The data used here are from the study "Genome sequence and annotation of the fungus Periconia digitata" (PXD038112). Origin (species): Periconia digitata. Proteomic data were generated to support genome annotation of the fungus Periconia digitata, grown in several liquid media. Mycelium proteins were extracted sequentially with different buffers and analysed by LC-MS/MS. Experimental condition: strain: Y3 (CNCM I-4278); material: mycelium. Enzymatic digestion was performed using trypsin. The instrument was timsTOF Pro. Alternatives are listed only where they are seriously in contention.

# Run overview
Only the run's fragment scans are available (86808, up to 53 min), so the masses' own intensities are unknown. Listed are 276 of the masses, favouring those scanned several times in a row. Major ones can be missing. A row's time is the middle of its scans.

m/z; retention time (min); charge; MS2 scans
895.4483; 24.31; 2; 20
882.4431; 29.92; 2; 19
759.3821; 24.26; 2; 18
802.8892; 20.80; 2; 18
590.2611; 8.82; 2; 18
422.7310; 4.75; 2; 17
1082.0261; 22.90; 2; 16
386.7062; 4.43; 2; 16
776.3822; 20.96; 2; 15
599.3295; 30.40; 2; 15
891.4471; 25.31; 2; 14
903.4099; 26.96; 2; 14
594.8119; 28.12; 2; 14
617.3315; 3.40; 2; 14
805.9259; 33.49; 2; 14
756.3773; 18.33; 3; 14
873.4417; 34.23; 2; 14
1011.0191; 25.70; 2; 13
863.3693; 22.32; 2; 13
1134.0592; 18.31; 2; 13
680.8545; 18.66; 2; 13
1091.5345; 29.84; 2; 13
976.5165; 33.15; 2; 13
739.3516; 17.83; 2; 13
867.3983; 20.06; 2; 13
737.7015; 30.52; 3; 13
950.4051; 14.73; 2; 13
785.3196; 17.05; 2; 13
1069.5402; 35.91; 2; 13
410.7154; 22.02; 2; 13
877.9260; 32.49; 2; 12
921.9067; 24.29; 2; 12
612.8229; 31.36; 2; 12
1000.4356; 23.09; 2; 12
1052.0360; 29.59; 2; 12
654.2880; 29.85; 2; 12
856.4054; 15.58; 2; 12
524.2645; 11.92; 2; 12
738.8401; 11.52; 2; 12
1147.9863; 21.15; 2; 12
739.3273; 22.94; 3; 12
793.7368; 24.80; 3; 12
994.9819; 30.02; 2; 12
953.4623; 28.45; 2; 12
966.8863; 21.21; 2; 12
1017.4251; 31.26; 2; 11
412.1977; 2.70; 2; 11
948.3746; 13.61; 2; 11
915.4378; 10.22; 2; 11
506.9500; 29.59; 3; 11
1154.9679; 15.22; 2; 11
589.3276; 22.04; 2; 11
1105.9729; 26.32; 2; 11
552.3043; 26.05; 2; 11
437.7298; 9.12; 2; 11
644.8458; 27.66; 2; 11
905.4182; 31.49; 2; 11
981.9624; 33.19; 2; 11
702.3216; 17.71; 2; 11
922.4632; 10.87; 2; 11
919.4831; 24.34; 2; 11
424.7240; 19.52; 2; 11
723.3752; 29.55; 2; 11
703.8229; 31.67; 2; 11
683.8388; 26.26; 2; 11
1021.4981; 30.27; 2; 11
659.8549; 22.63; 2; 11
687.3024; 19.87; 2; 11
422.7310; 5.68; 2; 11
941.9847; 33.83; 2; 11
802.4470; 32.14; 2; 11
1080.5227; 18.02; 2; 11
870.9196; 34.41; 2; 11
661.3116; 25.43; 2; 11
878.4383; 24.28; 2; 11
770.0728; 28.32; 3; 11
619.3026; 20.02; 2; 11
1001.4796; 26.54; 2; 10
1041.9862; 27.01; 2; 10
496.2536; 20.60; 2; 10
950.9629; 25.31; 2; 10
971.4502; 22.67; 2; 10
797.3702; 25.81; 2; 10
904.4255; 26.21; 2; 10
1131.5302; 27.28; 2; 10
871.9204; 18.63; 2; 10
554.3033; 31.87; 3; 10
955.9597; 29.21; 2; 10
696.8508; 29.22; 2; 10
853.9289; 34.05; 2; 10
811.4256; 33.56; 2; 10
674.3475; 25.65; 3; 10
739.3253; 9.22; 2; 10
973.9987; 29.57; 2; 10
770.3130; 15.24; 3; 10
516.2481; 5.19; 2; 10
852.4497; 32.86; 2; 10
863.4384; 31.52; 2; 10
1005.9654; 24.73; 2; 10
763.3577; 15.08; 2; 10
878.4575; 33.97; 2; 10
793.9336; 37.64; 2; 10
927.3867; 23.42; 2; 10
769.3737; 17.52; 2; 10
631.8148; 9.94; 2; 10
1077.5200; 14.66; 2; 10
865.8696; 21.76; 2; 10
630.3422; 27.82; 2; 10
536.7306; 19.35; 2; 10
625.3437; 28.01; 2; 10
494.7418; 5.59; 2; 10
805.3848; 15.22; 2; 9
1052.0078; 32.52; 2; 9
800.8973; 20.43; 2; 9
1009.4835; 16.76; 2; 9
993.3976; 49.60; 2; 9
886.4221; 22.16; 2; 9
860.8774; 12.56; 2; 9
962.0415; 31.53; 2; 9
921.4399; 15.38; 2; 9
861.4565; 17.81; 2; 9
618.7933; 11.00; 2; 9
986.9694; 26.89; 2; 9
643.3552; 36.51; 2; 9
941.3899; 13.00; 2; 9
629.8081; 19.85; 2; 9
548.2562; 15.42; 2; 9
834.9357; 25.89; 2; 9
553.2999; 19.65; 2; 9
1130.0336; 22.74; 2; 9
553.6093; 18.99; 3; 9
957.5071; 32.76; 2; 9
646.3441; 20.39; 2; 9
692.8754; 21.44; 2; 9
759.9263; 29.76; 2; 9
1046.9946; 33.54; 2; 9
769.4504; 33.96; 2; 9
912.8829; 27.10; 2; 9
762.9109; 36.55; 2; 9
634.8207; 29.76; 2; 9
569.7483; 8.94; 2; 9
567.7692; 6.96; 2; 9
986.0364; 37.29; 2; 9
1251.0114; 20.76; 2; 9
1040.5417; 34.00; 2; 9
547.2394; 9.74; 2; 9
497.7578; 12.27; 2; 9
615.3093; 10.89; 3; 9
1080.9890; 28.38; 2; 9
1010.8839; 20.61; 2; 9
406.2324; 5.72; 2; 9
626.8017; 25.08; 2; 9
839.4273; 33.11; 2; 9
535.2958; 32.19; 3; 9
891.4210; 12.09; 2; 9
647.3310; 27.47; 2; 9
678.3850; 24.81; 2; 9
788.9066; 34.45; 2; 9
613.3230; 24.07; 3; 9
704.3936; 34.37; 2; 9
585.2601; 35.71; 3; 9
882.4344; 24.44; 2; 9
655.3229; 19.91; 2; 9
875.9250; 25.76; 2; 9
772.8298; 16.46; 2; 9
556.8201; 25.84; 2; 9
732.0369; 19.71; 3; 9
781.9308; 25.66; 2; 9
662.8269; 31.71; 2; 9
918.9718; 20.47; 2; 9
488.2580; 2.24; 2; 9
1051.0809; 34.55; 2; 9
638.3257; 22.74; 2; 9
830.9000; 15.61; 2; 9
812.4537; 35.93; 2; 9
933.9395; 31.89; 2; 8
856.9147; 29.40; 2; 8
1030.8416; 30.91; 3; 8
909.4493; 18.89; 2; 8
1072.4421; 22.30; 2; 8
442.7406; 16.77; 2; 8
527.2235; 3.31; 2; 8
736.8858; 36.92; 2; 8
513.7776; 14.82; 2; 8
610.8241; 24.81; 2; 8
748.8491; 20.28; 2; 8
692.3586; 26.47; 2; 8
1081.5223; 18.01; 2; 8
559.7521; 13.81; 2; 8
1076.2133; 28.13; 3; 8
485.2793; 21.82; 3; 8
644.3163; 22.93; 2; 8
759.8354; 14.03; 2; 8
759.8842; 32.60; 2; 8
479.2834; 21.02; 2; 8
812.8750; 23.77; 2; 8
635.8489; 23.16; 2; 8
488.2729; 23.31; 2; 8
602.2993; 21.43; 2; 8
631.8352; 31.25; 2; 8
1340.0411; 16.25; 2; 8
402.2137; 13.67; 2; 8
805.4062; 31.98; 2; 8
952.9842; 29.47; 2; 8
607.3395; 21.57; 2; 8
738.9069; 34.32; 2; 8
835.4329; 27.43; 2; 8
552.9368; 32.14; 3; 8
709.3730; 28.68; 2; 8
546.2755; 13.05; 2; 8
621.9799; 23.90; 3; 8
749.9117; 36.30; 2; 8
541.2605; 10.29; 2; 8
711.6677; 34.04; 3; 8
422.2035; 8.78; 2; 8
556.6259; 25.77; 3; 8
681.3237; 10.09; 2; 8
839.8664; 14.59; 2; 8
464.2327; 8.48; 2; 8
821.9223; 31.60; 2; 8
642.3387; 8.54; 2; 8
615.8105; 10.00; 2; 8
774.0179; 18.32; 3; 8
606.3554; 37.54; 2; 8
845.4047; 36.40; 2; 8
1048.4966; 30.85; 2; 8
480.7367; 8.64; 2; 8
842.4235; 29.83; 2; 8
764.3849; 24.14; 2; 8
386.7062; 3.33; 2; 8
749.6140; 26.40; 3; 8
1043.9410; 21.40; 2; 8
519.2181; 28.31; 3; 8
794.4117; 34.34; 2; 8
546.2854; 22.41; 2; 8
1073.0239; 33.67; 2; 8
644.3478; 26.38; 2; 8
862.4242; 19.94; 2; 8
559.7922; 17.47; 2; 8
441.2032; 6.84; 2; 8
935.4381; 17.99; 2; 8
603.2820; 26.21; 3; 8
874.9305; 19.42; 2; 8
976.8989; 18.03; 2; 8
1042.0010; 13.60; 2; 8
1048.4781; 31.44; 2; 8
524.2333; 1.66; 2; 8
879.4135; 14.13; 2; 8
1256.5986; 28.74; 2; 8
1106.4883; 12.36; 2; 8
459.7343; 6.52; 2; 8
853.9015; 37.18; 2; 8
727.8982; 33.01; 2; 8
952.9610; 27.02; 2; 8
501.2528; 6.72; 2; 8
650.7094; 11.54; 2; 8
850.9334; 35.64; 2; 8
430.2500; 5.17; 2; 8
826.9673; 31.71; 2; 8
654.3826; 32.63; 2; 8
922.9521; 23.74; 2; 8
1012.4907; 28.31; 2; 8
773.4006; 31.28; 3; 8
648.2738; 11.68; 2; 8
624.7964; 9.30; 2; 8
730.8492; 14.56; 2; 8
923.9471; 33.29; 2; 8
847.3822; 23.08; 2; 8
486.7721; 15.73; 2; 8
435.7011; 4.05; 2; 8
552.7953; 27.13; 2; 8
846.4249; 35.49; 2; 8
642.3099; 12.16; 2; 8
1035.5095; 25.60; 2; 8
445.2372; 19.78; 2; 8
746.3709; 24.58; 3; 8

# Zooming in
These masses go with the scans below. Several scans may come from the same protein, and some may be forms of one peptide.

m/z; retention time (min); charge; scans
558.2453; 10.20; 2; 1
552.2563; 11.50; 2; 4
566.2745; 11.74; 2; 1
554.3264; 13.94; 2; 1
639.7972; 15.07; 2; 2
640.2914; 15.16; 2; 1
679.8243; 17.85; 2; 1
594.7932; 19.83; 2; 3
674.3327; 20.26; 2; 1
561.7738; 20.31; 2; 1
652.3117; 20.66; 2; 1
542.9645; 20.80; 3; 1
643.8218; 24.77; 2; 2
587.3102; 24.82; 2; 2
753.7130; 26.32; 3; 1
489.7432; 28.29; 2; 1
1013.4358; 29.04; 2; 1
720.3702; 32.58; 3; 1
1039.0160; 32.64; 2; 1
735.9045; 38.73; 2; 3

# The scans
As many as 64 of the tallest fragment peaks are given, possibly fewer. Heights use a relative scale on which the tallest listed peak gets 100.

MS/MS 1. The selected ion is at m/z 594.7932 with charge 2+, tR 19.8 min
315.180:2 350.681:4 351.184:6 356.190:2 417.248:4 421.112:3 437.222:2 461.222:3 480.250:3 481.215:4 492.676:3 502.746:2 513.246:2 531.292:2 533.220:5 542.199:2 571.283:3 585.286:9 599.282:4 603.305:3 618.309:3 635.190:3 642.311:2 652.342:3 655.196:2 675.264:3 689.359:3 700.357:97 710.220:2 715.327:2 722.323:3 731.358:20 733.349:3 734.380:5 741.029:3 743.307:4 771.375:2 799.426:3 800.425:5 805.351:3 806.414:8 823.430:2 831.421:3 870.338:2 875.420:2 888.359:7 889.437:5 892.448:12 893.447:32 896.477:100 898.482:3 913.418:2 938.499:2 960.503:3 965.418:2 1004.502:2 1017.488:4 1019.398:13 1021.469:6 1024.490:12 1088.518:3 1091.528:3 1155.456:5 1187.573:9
Explained peaks: 603.305: y(5) | 700.357: y(6) | 350.681: y(6)++ | 799.426: y(7) | 896.477: y(8)
Top candidate: YEPVPADEIR [99%]
From: Myosin class II heavy chain (PDIGIT_LOCUS928, A0A9W4U591)

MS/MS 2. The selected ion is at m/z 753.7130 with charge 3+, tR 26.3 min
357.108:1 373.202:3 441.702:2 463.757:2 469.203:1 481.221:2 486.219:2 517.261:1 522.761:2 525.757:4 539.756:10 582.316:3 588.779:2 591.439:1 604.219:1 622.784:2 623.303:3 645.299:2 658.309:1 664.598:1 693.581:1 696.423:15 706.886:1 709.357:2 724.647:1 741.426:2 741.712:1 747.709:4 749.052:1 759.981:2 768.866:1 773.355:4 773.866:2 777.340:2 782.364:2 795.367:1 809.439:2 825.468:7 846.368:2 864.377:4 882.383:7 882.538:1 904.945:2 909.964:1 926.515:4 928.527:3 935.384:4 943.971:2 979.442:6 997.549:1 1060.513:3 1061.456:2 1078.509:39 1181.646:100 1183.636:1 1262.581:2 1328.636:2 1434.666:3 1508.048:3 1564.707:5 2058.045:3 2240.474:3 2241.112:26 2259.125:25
Explained peaks: 373.202: y(3) | 696.423: y(6) | 825.468: y(7) | 926.515: y(8) | 463.757: y(8)++ | 997.549: y(9) | 1181.646: y(11) | 795.367: b(7) | 882.383: b(8) | 441.702: b(8)++ | 979.442: b(9) | 1078.509: b(10) | 539.756: b(10)++ | 1262.581: b(12) | 1434.666: b(14) | 782.364: b(15)++ | 943.971: b(18)++ | 582.316: y(11)-H2O++ | 777.340: b(7)-H2O | 864.377: b(8)-H2O | 481.221: b(9)-H2O++ | 1060.513: b(10)-H2O | 622.784: b(12)-H2O++ | 658.309: b(13)-H2O++ | 773.355: b(15)-H2O++ | 773.866: b(15)-NH3++ | 747.709: precursor-H2O+++ | 2259.125: precursor | 486.219: internal-PSATE
Top candidate: EALESHQSPVPSATEPILPEK [90%]
From: Myosin class II heavy chain (PDIGIT_LOCUS928, A0A9W4U591)

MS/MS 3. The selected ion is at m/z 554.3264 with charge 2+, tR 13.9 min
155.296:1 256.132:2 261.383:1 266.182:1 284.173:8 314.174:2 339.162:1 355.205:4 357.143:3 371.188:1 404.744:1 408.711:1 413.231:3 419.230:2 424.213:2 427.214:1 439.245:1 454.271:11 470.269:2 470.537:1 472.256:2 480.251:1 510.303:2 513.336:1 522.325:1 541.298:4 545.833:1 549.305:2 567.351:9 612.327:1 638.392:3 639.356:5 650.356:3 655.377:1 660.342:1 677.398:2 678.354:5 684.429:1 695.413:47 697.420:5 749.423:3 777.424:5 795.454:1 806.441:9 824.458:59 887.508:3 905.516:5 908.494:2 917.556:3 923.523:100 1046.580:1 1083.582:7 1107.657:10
Explained peaks: 284.173: y(2) | 355.205: y(3) | 454.271: y(4) | 567.351: y(5) | 638.392: y(6) | 695.413: y(7) | 824.458: y(8) | 923.523: y(9) | 413.231: b(4) | 470.269: b(5) | 541.298: b(6) | 806.441: y(8)-H2O | 905.516: y(9)-H2O | 510.303: y(10)-NH3++ | 266.182: b(3)-H2O | 371.188: internal-EGAI
Top candidate: AIVEGAIVAHK [99%]
From: Myosin class II heavy chain (PDIGIT_LOCUS928, A0A9W4U591)

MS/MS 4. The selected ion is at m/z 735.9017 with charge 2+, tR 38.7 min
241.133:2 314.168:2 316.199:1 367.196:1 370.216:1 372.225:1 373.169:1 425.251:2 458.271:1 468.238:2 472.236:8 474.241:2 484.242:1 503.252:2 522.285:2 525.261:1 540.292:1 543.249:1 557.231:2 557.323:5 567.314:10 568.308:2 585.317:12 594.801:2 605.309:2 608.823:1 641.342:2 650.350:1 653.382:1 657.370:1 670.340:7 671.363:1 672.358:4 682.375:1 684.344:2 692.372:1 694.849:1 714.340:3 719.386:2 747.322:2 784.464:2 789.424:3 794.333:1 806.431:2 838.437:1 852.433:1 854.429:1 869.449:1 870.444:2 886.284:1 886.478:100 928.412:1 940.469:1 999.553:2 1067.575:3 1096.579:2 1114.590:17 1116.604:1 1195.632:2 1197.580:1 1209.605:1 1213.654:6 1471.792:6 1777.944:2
Explained peaks: 605.309: y(5) | 789.424: y(7) | 886.478: y(8) | 999.553: y(9) | 1114.590: y(10) | 1213.654: y(11) | 472.236: b(5) | 585.317: b(6) | 682.375: b(7) | 869.449: y(8)-NH3 | 1096.579: y(10)-H2O | 1195.632: y(11)-H2O | 567.314: b(6)-H2O | 557.323: a(6) | 314.168: internal-VVD
Top candidate: GTVVDIPALVEAMR [90%]
From: 2-oxoglutarate reductase (PDIGIT_LOCUS6385, A0A9W4UEP3)

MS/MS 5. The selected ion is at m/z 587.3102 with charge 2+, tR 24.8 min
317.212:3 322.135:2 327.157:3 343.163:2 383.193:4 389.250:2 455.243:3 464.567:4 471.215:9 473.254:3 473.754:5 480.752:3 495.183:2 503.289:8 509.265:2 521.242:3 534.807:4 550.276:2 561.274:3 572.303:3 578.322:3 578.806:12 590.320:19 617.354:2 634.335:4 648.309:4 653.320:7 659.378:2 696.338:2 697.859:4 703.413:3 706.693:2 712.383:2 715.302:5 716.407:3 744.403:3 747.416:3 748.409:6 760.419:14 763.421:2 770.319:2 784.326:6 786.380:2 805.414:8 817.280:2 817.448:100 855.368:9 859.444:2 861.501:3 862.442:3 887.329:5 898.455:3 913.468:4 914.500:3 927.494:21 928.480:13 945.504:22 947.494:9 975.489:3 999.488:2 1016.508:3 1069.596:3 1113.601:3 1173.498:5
Explained peaks: 389.250: y(3) | 503.289: y(4) | 590.320: y(5) | 760.419: y(7) | 817.448: y(8) | 945.504: y(9) | 473.254: y(9)++ | 471.215: b(5) | 898.455: b(9) | 572.303: y(5)-H2O | 927.494: y(9)-H2O | 928.480: y(9)-NH3 | 653.320: b(7)-H2O
Top candidate: DIQGGISNLTR [99%]
From: 2-oxoglutarate reductase (PDIGIT_LOCUS6385, A0A9W4UEP3)

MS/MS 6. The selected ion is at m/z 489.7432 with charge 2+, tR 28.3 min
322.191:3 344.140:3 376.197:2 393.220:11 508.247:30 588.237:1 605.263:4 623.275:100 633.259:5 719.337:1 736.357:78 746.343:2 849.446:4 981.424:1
Explained peaks: 322.191: y(2) | 393.220: y(3) | 508.247: y(4) | 623.275: y(5) | 736.357: y(6) | 849.446: y(7) | 376.197: y(3)-NH3 | 605.263: y(5)-H2O | 719.337: y(6)-NH3 | 344.140: internal-IDD
Top candidate: ELIDDAFR [99%]
From: Myosin class II heavy chain (PDIGIT_LOCUS928, A0A9W4U591)

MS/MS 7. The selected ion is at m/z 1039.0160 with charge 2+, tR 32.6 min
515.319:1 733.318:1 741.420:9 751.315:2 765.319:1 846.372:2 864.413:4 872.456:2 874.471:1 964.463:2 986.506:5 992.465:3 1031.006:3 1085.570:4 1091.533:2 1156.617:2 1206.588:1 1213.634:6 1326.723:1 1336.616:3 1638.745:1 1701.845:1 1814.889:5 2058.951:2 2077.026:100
Explained peaks: 741.420: y(6) | 872.456: y(7) | 986.506: y(8) | 1085.570: y(9) | 1156.617: y(10) | 1213.634: y(11) | 1326.723: y(12) | 1814.889: y(17) | 751.315: b(7) | 864.413: b(8) | 992.465: b(10) | 1091.533: b(11) | 1336.616: b(13) | 733.318: b(7)-H2O | 2077.026: precursor
Top candidate: YVNEGSTLGAVNMPEVQLR [90%]
From: 2-oxoglutarate reductase (PDIGIT_LOCUS6385, A0A9W4UEP3)

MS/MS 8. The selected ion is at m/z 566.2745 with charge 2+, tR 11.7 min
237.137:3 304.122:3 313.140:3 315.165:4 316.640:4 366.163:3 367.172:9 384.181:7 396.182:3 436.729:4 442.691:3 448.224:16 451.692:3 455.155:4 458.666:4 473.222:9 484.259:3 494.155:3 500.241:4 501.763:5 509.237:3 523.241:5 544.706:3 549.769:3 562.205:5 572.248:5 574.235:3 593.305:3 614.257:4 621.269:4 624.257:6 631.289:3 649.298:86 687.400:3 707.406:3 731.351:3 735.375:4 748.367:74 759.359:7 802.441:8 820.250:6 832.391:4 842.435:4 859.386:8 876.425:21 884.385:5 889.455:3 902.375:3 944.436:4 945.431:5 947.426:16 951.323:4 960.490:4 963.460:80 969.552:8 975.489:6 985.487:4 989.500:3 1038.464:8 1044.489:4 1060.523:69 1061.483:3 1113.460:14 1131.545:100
Explained peaks: 448.224: y(3) | 649.298: y(5) | 748.367: y(6) | 876.425: y(7) | 963.460: y(8) | 1060.523: y(9) | 384.181: b(4) | 631.289: y(5)-H2O | 316.640: y(5)-NH3++ | 731.351: y(6)-NH3 | 859.386: y(7)-NH3 | 945.431: y(8)-H2O | 473.222: y(8)-H2O++ | 1131.545: precursor | 315.165: internal-SQV
Top candidate: APSQVSNSWR [99%]
From: Myosin class II heavy chain (PDIGIT_LOCUS928, A0A9W4U591)

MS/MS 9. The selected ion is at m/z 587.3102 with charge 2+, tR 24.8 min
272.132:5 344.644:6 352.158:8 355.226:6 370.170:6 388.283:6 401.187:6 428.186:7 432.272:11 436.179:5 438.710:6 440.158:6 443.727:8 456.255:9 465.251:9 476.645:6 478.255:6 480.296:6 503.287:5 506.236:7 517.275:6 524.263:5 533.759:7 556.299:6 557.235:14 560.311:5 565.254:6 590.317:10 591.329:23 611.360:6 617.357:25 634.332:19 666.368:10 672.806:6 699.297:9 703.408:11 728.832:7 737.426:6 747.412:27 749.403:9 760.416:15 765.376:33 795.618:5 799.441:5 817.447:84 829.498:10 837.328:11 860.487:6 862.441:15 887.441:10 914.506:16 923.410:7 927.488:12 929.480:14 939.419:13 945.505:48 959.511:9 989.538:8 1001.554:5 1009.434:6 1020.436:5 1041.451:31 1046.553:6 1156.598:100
The same precursor as scan 5 and at about the same time. Recurring here: scan 5's y(4), y(5), y(7), y(8) and y(9).
Explained peaks: 503.287: y(4) | 590.317: y(5) | 703.408: y(6) | 760.416: y(7) | 817.447: y(8) | 945.505: y(9) | 799.441: y(8)-H2O | 927.488: y(9)-H2O
Top candidate: DIQGGISNLTR [99%]
From: 2-oxoglutarate reductase (PDIGIT_LOCUS6385, A0A9W4UEP3)

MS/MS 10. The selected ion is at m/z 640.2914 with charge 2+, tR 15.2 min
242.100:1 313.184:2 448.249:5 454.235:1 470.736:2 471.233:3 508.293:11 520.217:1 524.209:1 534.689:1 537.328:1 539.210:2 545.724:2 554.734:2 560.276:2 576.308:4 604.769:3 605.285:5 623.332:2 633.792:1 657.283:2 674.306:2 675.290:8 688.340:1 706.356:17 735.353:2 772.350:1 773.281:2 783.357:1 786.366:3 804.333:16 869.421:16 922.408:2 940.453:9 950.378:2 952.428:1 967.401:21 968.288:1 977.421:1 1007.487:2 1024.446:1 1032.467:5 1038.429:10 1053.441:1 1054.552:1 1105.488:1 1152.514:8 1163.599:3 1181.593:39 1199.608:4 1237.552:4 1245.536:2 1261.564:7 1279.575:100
Explained peaks: 508.293: y(4) | 675.290: y(5) | 804.333: y(6) | 967.401: y(7) | 1038.429: y(8) | 604.769: y(10)++ | 313.184: b(4) | 605.285: b(6) | 657.283: y(5)-H2O | 706.356: y(6)-H3PO4 | 869.421: y(7)-H3PO4 | 940.453: y(8)-H3PO4 | 470.736: y(8)-H3PO4++ | 674.306: b(7)-H3PO4 | 1007.487: b(10)-H3PO4 | 1279.575: precursor
Top candidate: AGLAYES[Phospho]PVHR [99%]
From: Myosin class II heavy chain (PDIGIT_LOCUS928, A0A9W4U591)

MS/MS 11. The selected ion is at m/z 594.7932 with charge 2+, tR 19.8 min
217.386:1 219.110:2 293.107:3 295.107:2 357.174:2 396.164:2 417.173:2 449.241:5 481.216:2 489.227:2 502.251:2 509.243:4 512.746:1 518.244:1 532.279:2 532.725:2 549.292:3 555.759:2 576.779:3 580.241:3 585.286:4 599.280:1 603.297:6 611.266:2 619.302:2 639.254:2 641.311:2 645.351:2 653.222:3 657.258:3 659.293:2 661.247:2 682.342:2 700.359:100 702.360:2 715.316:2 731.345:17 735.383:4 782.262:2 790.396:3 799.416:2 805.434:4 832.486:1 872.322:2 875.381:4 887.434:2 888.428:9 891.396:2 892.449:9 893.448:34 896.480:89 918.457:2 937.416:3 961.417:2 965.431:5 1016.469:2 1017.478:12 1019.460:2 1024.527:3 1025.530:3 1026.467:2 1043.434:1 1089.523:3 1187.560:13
Same precursor as scan 1 and at about the same time. Shared peaks include scan 1's y(6), y(7) and y(8).
Explained peaks: 532.279: y(4) | 700.359: y(6) | 799.416: y(7) | 896.480: y(8) | 1025.530: y(9) | 489.227: b(4) | 682.342: y(6)-H2O
Top candidate: YEPVPADEIR [99%]
From: Myosin class II heavy chain (PDIGIT_LOCUS928, A0A9W4U591)

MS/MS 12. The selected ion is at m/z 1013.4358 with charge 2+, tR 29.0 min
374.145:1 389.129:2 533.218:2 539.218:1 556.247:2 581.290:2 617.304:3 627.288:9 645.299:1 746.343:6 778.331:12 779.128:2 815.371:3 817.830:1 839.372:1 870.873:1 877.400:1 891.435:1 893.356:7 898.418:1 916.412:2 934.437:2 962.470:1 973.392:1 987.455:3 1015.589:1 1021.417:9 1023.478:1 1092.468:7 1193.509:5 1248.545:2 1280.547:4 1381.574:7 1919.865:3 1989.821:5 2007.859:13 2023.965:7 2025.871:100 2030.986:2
Explained peaks: 778.331: y(6) | 893.356: y(7) | 1021.417: y(8) | 1092.468: y(9) | 1193.509: y(10) | 1280.547: y(11) | 1381.574: y(12) | 374.145: b(3) | 645.299: b(6) | 746.343: b(7) | 934.437: b(9) | 1248.545: b(12) | 627.288: b(6)-H2O | 815.371: b(8)-H2O | 916.412: b(9)-H2O | 987.455: b(10)-H2O | 617.304: a(6) | 2025.871: precursor
Top candidate: NMQASLTSTAQDPFDDER [90%]
From: Myosin class II heavy chain (PDIGIT_LOCUS928, A0A9W4U591)

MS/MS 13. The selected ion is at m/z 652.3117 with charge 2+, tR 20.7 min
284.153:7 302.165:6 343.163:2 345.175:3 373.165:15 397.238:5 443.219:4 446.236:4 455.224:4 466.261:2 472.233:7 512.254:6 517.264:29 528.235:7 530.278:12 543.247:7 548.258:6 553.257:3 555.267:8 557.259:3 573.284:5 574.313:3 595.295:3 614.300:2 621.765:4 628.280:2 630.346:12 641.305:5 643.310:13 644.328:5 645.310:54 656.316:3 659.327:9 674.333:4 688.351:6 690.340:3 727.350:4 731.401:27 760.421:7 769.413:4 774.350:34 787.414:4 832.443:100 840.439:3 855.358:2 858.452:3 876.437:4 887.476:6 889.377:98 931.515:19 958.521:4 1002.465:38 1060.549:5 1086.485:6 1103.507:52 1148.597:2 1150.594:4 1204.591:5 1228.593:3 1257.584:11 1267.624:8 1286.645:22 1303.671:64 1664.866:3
Explained peaks: 548.258: y(4) | 645.310: y(5) | 774.350: y(6) | 889.377: y(7) | 1002.465: y(8) | 1103.507: y(9) | 530.278: b(5) | 628.280: y(5)-NH3 | 1086.485: y(9)-NH3 | 543.247: y(9)-H2O++ | 397.238: b(4)-H2O | 641.305: b(6)-H2O | 643.310: precursor-H2O++
Top candidate: SLTLDEPNC[Carbamidomethyl]VR [99%]
From: 2-oxoglutarate reductase (PDIGIT_LOCUS6385, A0A9W4UEP3)

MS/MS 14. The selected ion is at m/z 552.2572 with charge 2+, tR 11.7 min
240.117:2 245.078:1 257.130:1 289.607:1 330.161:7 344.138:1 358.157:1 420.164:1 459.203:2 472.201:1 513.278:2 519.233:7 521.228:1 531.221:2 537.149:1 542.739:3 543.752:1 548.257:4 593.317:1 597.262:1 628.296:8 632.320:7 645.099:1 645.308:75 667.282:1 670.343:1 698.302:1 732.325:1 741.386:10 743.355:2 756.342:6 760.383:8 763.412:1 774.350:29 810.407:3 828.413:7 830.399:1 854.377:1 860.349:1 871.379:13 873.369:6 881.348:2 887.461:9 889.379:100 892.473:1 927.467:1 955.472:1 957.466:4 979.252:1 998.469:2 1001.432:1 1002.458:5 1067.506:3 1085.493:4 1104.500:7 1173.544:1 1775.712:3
Relative to scan 13, the neutral mass is about 200.11 Da lighter. Shared peaks include that scan's y(4), y(5), y(6), y(7) and y(8). Moved by the same mass: scan 13's b(5) to 330.161 (b(3) here).
Explained peaks: 548.257: y(4) | 645.308: y(5) | 774.350: y(6) | 889.379: y(7) | 1002.458: y(8) | 330.161: b(3) | 459.203: b(4) | 756.342: y(6)-H2O | 358.157: internal-LDE
Top candidate: TLDEPNC[Carbamidomethyl]VR [99%]
From: 2-oxoglutarate reductase (PDIGIT_LOCUS6385, A0A9W4UEP3)

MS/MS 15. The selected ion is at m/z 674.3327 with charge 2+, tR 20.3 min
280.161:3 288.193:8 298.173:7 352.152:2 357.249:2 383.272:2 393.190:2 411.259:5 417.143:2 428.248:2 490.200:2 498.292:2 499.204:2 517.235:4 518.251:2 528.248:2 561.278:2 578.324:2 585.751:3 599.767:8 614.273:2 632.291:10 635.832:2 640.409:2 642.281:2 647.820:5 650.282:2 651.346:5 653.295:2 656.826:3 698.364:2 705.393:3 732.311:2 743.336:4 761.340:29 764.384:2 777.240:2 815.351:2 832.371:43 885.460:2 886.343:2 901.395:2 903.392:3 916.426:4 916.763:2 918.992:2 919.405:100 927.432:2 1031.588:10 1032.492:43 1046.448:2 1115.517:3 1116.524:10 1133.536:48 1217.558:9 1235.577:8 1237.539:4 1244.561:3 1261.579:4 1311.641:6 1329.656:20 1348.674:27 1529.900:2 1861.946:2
Explained peaks: 518.251: y(4) | 632.291: y(5) | 761.340: y(6) | 832.371: y(7) | 919.405: y(8) | 1032.492: y(9) | 1133.536: y(10) | 614.273: y(5)-H2O | 743.336: y(6)-H2O | 815.351: y(7)-NH3 | 901.395: y(8)-H2O | 1115.517: y(10)-H2O | 1116.524: y(10)-NH3 | 1217.558: y(11)-NH3 | 298.173: b(3)-H2O | 411.259: b(4)-H2O | 498.292: b(5)-H2O | 698.364: b(7)-H2O | 927.432: b(9)-H2O | 288.193: a(3)
Top candidate: LTTLSAENDDLR [99%]
From: Myosin class II heavy chain (PDIGIT_LOCUS928, A0A9W4U591)

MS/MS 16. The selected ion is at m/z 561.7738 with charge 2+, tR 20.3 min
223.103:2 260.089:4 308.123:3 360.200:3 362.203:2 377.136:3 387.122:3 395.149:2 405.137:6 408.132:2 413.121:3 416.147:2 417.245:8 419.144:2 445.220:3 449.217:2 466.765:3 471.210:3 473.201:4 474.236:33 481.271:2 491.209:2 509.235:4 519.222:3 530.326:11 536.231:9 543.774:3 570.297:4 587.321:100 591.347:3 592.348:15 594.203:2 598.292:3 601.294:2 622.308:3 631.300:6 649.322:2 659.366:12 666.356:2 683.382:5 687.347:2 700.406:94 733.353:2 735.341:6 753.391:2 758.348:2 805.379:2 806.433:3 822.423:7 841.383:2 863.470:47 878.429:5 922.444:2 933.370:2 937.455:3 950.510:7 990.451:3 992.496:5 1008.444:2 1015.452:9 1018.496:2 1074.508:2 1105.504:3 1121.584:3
Explained peaks: 360.200: y(3) | 474.236: y(4) | 587.321: y(5) | 700.406: y(6) | 863.470: y(7) | 950.510: y(8) | 260.089: b(3) | 536.231: b(5) | 649.322: b(6) | 570.297: y(5)-NH3 | 683.382: y(6)-NH3 | 405.137: b(4)-H2O | 631.300: b(6)-H2O | 308.123: internal-GSY
Top candidate: DGSYLLNNAR [99%]
From: 2-oxoglutarate reductase (PDIGIT_LOCUS6385, A0A9W4UEP3)

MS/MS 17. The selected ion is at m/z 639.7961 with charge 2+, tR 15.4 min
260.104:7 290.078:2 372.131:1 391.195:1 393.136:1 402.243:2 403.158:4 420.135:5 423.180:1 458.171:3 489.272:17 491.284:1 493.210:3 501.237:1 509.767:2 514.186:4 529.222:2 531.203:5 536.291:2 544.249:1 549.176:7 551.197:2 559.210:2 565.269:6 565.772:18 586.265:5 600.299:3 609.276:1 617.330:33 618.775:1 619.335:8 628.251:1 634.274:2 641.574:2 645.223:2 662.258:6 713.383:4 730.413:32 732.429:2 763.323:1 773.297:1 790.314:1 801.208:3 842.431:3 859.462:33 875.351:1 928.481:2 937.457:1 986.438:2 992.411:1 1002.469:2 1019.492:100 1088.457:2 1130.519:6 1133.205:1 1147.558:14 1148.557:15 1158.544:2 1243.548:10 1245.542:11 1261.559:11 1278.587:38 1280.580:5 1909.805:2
Explained peaks: 402.243: y(3) | 489.272: y(4) | 617.330: y(5) | 730.413: y(6) | 859.462: y(7) | 1019.492: y(8) | 1147.558: y(9) | 260.104: b(2) | 420.135: b(3) | 549.176: b(4) | 662.258: b(5) | 790.314: b(6) | 600.299: y(5)-NH3 | 713.383: y(6)-NH3 | 842.431: y(7)-NH3 | 1002.469: y(8)-NH3 | 501.237: y(8)-H2O++ | 1130.519: y(9)-NH3 | 565.269: y(9)-H2O++ | 565.772: y(9)-NH3++ | 645.223: b(5)-NH3 | 773.297: b(6)-NH3 | 1278.587: precursor | 290.078: internal-C[Carbamidomethyl]E | 403.158: internal-C[Carbamidomethyl]EL | 1148.557: y(9) iso1
Top candidate: MQC[Carbamidomethyl]ELQSNLR [99%]
From: Myosin class II heavy chain (PDIGIT_LOCUS928, A0A9W4U591)

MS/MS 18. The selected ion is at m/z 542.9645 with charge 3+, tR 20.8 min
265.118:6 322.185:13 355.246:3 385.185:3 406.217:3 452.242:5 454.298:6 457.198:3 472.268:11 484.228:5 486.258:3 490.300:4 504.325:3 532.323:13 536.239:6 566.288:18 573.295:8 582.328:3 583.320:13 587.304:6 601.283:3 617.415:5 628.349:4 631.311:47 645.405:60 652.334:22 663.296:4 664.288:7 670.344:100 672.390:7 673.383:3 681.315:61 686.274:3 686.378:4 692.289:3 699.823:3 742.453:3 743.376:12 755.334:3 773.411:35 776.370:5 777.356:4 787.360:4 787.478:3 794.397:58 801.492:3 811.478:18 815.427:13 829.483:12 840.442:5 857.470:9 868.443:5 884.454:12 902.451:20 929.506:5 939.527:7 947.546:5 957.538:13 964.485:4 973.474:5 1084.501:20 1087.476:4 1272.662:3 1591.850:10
Explained peaks: 573.295: y(5) | 670.344: y(6) | 322.185: b(3) | 532.323: b(5) | 645.405: b(6) | 742.453: b(7) | 829.483: b(8) | 957.538: b(9) | 652.334: y(6)-H2O | 964.485: y(9)-H2O | 811.478: b(8)-H2O | 939.527: b(9)-H2O | 504.325: a(5) | 801.492: a(8)
Top candidate: ALHPILPSQPTAEPR [99%]
From: Myosin class II heavy chain (PDIGIT_LOCUS928, A0A9W4U591)

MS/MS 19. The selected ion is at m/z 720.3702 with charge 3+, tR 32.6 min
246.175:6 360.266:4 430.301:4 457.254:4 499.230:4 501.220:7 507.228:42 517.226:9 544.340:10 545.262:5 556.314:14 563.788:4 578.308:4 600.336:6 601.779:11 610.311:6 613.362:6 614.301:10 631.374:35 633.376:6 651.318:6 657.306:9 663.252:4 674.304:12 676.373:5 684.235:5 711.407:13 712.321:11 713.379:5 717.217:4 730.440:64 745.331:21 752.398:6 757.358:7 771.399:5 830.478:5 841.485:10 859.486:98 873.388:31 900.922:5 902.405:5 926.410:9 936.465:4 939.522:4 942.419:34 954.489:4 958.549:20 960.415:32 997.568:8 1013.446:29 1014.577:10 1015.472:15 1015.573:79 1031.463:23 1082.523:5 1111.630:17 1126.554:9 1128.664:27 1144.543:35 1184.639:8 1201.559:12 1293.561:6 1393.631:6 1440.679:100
Explained peaks: 430.301: y(4) | 544.340: y(5) | 631.374: y(6) | 730.440: y(7) | 859.486: y(8) | 958.549: y(9) | 1015.573: y(10) | 1128.664: y(11) | 545.262: b(6) | 674.304: b(7) | 745.331: b(8) | 873.388: b(9) | 960.415: b(10) | 1031.463: b(11) | 1144.543: b(12) | 1201.559: b(13) | 613.362: y(6)-H2O | 841.485: y(8)-H2O | 997.568: y(10)-H2O | 1111.630: y(11)-NH3 | 556.314: y(11)-NH3++ | 942.419: b(10)-H2O | 1013.446: b(11)-H2O
Top candidate: IGGSTEEAQSAIGVEVSNALVK [99%]
From: 2-oxoglutarate reductase (PDIGIT_LOCUS6385, A0A9W4UEP3)

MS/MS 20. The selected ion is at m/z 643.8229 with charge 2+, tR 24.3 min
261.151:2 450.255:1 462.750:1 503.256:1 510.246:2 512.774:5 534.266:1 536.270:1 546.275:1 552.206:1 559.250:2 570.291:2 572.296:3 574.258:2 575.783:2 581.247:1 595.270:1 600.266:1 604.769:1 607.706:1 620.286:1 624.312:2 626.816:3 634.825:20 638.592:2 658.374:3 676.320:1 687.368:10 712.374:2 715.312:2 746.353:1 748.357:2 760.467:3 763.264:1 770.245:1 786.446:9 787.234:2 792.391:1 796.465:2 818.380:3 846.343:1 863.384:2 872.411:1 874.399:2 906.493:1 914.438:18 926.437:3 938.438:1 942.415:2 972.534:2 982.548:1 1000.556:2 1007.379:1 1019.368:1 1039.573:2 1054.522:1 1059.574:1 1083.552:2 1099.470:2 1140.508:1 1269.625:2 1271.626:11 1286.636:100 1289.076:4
Explained peaks: 687.368: y(6) | 786.446: y(7) | 512.774: y(9)++ | 570.291: y(10)++ | 600.266: b(5) | 715.312: b(6) | 942.415: b(8) | 906.493: y(8)-NH3 | 634.825: precursor-H2O++ | 1286.636: precursor
Top candidate: FDTHVDNIIGR [70%]; anything else [30%]
From: Myosin class II heavy chain (PDIGIT_LOCUS928, A0A9W4U591), if the peptide is right

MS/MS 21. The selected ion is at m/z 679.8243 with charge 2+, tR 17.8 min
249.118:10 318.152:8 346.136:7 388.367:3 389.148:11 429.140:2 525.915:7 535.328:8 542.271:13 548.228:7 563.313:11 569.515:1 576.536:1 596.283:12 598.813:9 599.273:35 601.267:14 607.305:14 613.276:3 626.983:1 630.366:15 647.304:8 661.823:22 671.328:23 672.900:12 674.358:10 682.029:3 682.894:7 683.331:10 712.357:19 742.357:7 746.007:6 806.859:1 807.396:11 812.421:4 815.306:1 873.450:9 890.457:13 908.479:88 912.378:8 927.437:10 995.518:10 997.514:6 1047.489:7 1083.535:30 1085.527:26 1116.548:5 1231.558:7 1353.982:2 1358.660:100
Explained peaks: 599.273: y(5) | 712.357: y(6) | 908.479: y(8) | 995.518: y(9) | 548.228: b(5) | 647.304: b(6) | 890.457: y(8)-H2O | 346.136: b(3)-H2O | 249.118: a(2) | 671.328: precursor-NH3++
Top candidate: EFSSPVLDHAEK [75%]; anything else [25%]
From: Myosin class II heavy chain (PDIGIT_LOCUS928, A0A9W4U591), if the peptide is right

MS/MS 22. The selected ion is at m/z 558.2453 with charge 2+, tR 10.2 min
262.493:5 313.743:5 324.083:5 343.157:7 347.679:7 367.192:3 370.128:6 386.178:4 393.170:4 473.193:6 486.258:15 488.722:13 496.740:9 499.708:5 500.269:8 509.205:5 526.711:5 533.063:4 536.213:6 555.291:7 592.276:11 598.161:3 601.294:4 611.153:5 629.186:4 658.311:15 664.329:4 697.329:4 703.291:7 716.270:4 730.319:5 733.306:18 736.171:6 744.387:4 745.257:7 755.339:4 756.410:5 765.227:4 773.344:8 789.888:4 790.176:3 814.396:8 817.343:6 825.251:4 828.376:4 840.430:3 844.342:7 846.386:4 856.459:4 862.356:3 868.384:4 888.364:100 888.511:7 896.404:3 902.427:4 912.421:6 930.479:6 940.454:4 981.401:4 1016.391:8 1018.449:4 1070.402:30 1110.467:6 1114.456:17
Explained peaks: 486.258: y(4) | 601.294: y(5) | 658.311: y(6) | 773.344: y(7) | 888.364: y(8) | 343.157: b(3) | 745.257: b(7) | 844.342: b(8) | 755.339: y(7)-H2O | 499.708: y(9)-H2O++
Top candidate: VQDDGDDVPR [99%]
From: Myosin class II heavy chain (PDIGIT_LOCUS928, A0A9W4U591)

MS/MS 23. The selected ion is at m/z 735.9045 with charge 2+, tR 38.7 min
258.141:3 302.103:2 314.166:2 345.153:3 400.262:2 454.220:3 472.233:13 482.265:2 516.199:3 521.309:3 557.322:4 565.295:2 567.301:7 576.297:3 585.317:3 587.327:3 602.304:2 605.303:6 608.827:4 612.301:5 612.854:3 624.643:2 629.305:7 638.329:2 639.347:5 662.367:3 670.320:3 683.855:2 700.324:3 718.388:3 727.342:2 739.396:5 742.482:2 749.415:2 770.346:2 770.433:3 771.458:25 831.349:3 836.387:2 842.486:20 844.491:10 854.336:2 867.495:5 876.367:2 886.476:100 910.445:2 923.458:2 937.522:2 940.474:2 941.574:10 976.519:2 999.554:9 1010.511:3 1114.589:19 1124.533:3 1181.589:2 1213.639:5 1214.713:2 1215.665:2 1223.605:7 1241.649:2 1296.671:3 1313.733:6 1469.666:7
The same precursor as scan 4 and at about the same time. Recurring here: that scan's b(5), b(6), y(5), y(8), y(9), y(10) and y(11).
Explained peaks: 605.303: y(5) | 718.388: y(6) | 886.476: y(8) | 999.554: y(9) | 1114.589: y(10) | 1213.639: y(11) | 258.141: b(3) | 472.233: b(5) | 585.317: b(6) | 1296.671: b(13) | 454.220: b(5)-H2O | 567.301: b(6)-H2O | 557.322: a(6) | 314.166: internal-VVD
Top candidate: GTVVDIPALVEAMR [99%]
From: 2-oxoglutarate reductase (PDIGIT_LOCUS6385, A0A9W4UEP3)

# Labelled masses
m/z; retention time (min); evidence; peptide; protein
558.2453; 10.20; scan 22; VQDDGDDVPR; Myosin class II heavy chain (A0A9W4U591)
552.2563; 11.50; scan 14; TLDEPNC[Carbamidomethyl]VR; 2-oxoglutarate reductase (A0A9W4UEP3)
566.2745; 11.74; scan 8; APSQVSNSWR; Myosin class II heavy chain (A0A9W4U591)
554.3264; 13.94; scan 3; AIVEGAIVAHK; Myosin class II heavy chain (A0A9W4U591)
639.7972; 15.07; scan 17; MQC[Carbamidomethyl]ELQSNLR; Myosin class II heavy chain (A0A9W4U591)
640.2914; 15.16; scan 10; AGLAYES[Phospho]PVHR; Myosin class II heavy chain (A0A9W4U591)
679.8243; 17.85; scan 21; EFSSPVLDHAEK (uncertain); Myosin class II heavy chain (A0A9W4U591), if the peptide is right
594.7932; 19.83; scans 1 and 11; YEPVPADEIR; Myosin class II heavy chain (A0A9W4U591)
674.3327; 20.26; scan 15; LTTLSAENDDLR; Myosin class II heavy chain (A0A9W4U591)
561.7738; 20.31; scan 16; DGSYLLNNAR; 2-oxoglutarate reductase (A0A9W4UEP3)
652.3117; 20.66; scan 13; SLTLDEPNC[Carbamidomethyl]VR; 2-oxoglutarate reductase (A0A9W4UEP3)
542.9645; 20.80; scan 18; ALHPILPSQPTAEPR; Myosin class II heavy chain (A0A9W4U591)
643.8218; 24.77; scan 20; FDTHVDNIIGR (uncertain); Myosin class II heavy chain (A0A9W4U591), if the peptide is right
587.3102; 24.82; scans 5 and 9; DIQGGISNLTR; 2-oxoglutarate reductase (A0A9W4UEP3)
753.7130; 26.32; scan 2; EALESHQSPVPSATEPILPEK; Myosin class II heavy chain (A0A9W4U591)
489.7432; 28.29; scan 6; ELIDDAFR; Myosin class II heavy chain (A0A9W4U591)
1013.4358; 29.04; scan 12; NMQASLTSTAQDPFDDER; Myosin class II heavy chain (A0A9W4U591)
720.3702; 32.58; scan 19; IGGSTEEAQSAIGVEVSNALVK; 2-oxoglutarate reductase (A0A9W4UEP3)
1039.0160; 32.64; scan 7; YVNEGSTLGAVNMPEVQLR; 2-oxoglutarate reductase (A0A9W4UEP3)
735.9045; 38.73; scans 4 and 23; GTVVDIPALVEAMR; 2-oxoglutarate reductase (A0A9W4UEP3)

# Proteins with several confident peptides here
- Scans 1, 2, 3, 6, 8, 10, 11, 12, 15, 17, 18 and 22: 11 peptides of Myosin class II heavy chain (PDIGIT_LOCUS928, A0A9W4U591). These scans cover residues 816-825, 1057-1066, 1068-1082, 1331-1359, 1475-1495, 1541-1561, 1742-1749, 1783-1792 and 1855-1866 of its 2506 residues. Scans 20 and 21 may belong here too.
- Scans 4, 5, 7, 9, 13, 14, 16, 19 and 23: 7 peptides of 2-oxoglutarate reductase (PDIGIT_LOCUS6385, A0A9W4UEP3). These scans cover residues 7-17, 293-316 and 362-413 of its 483 residues.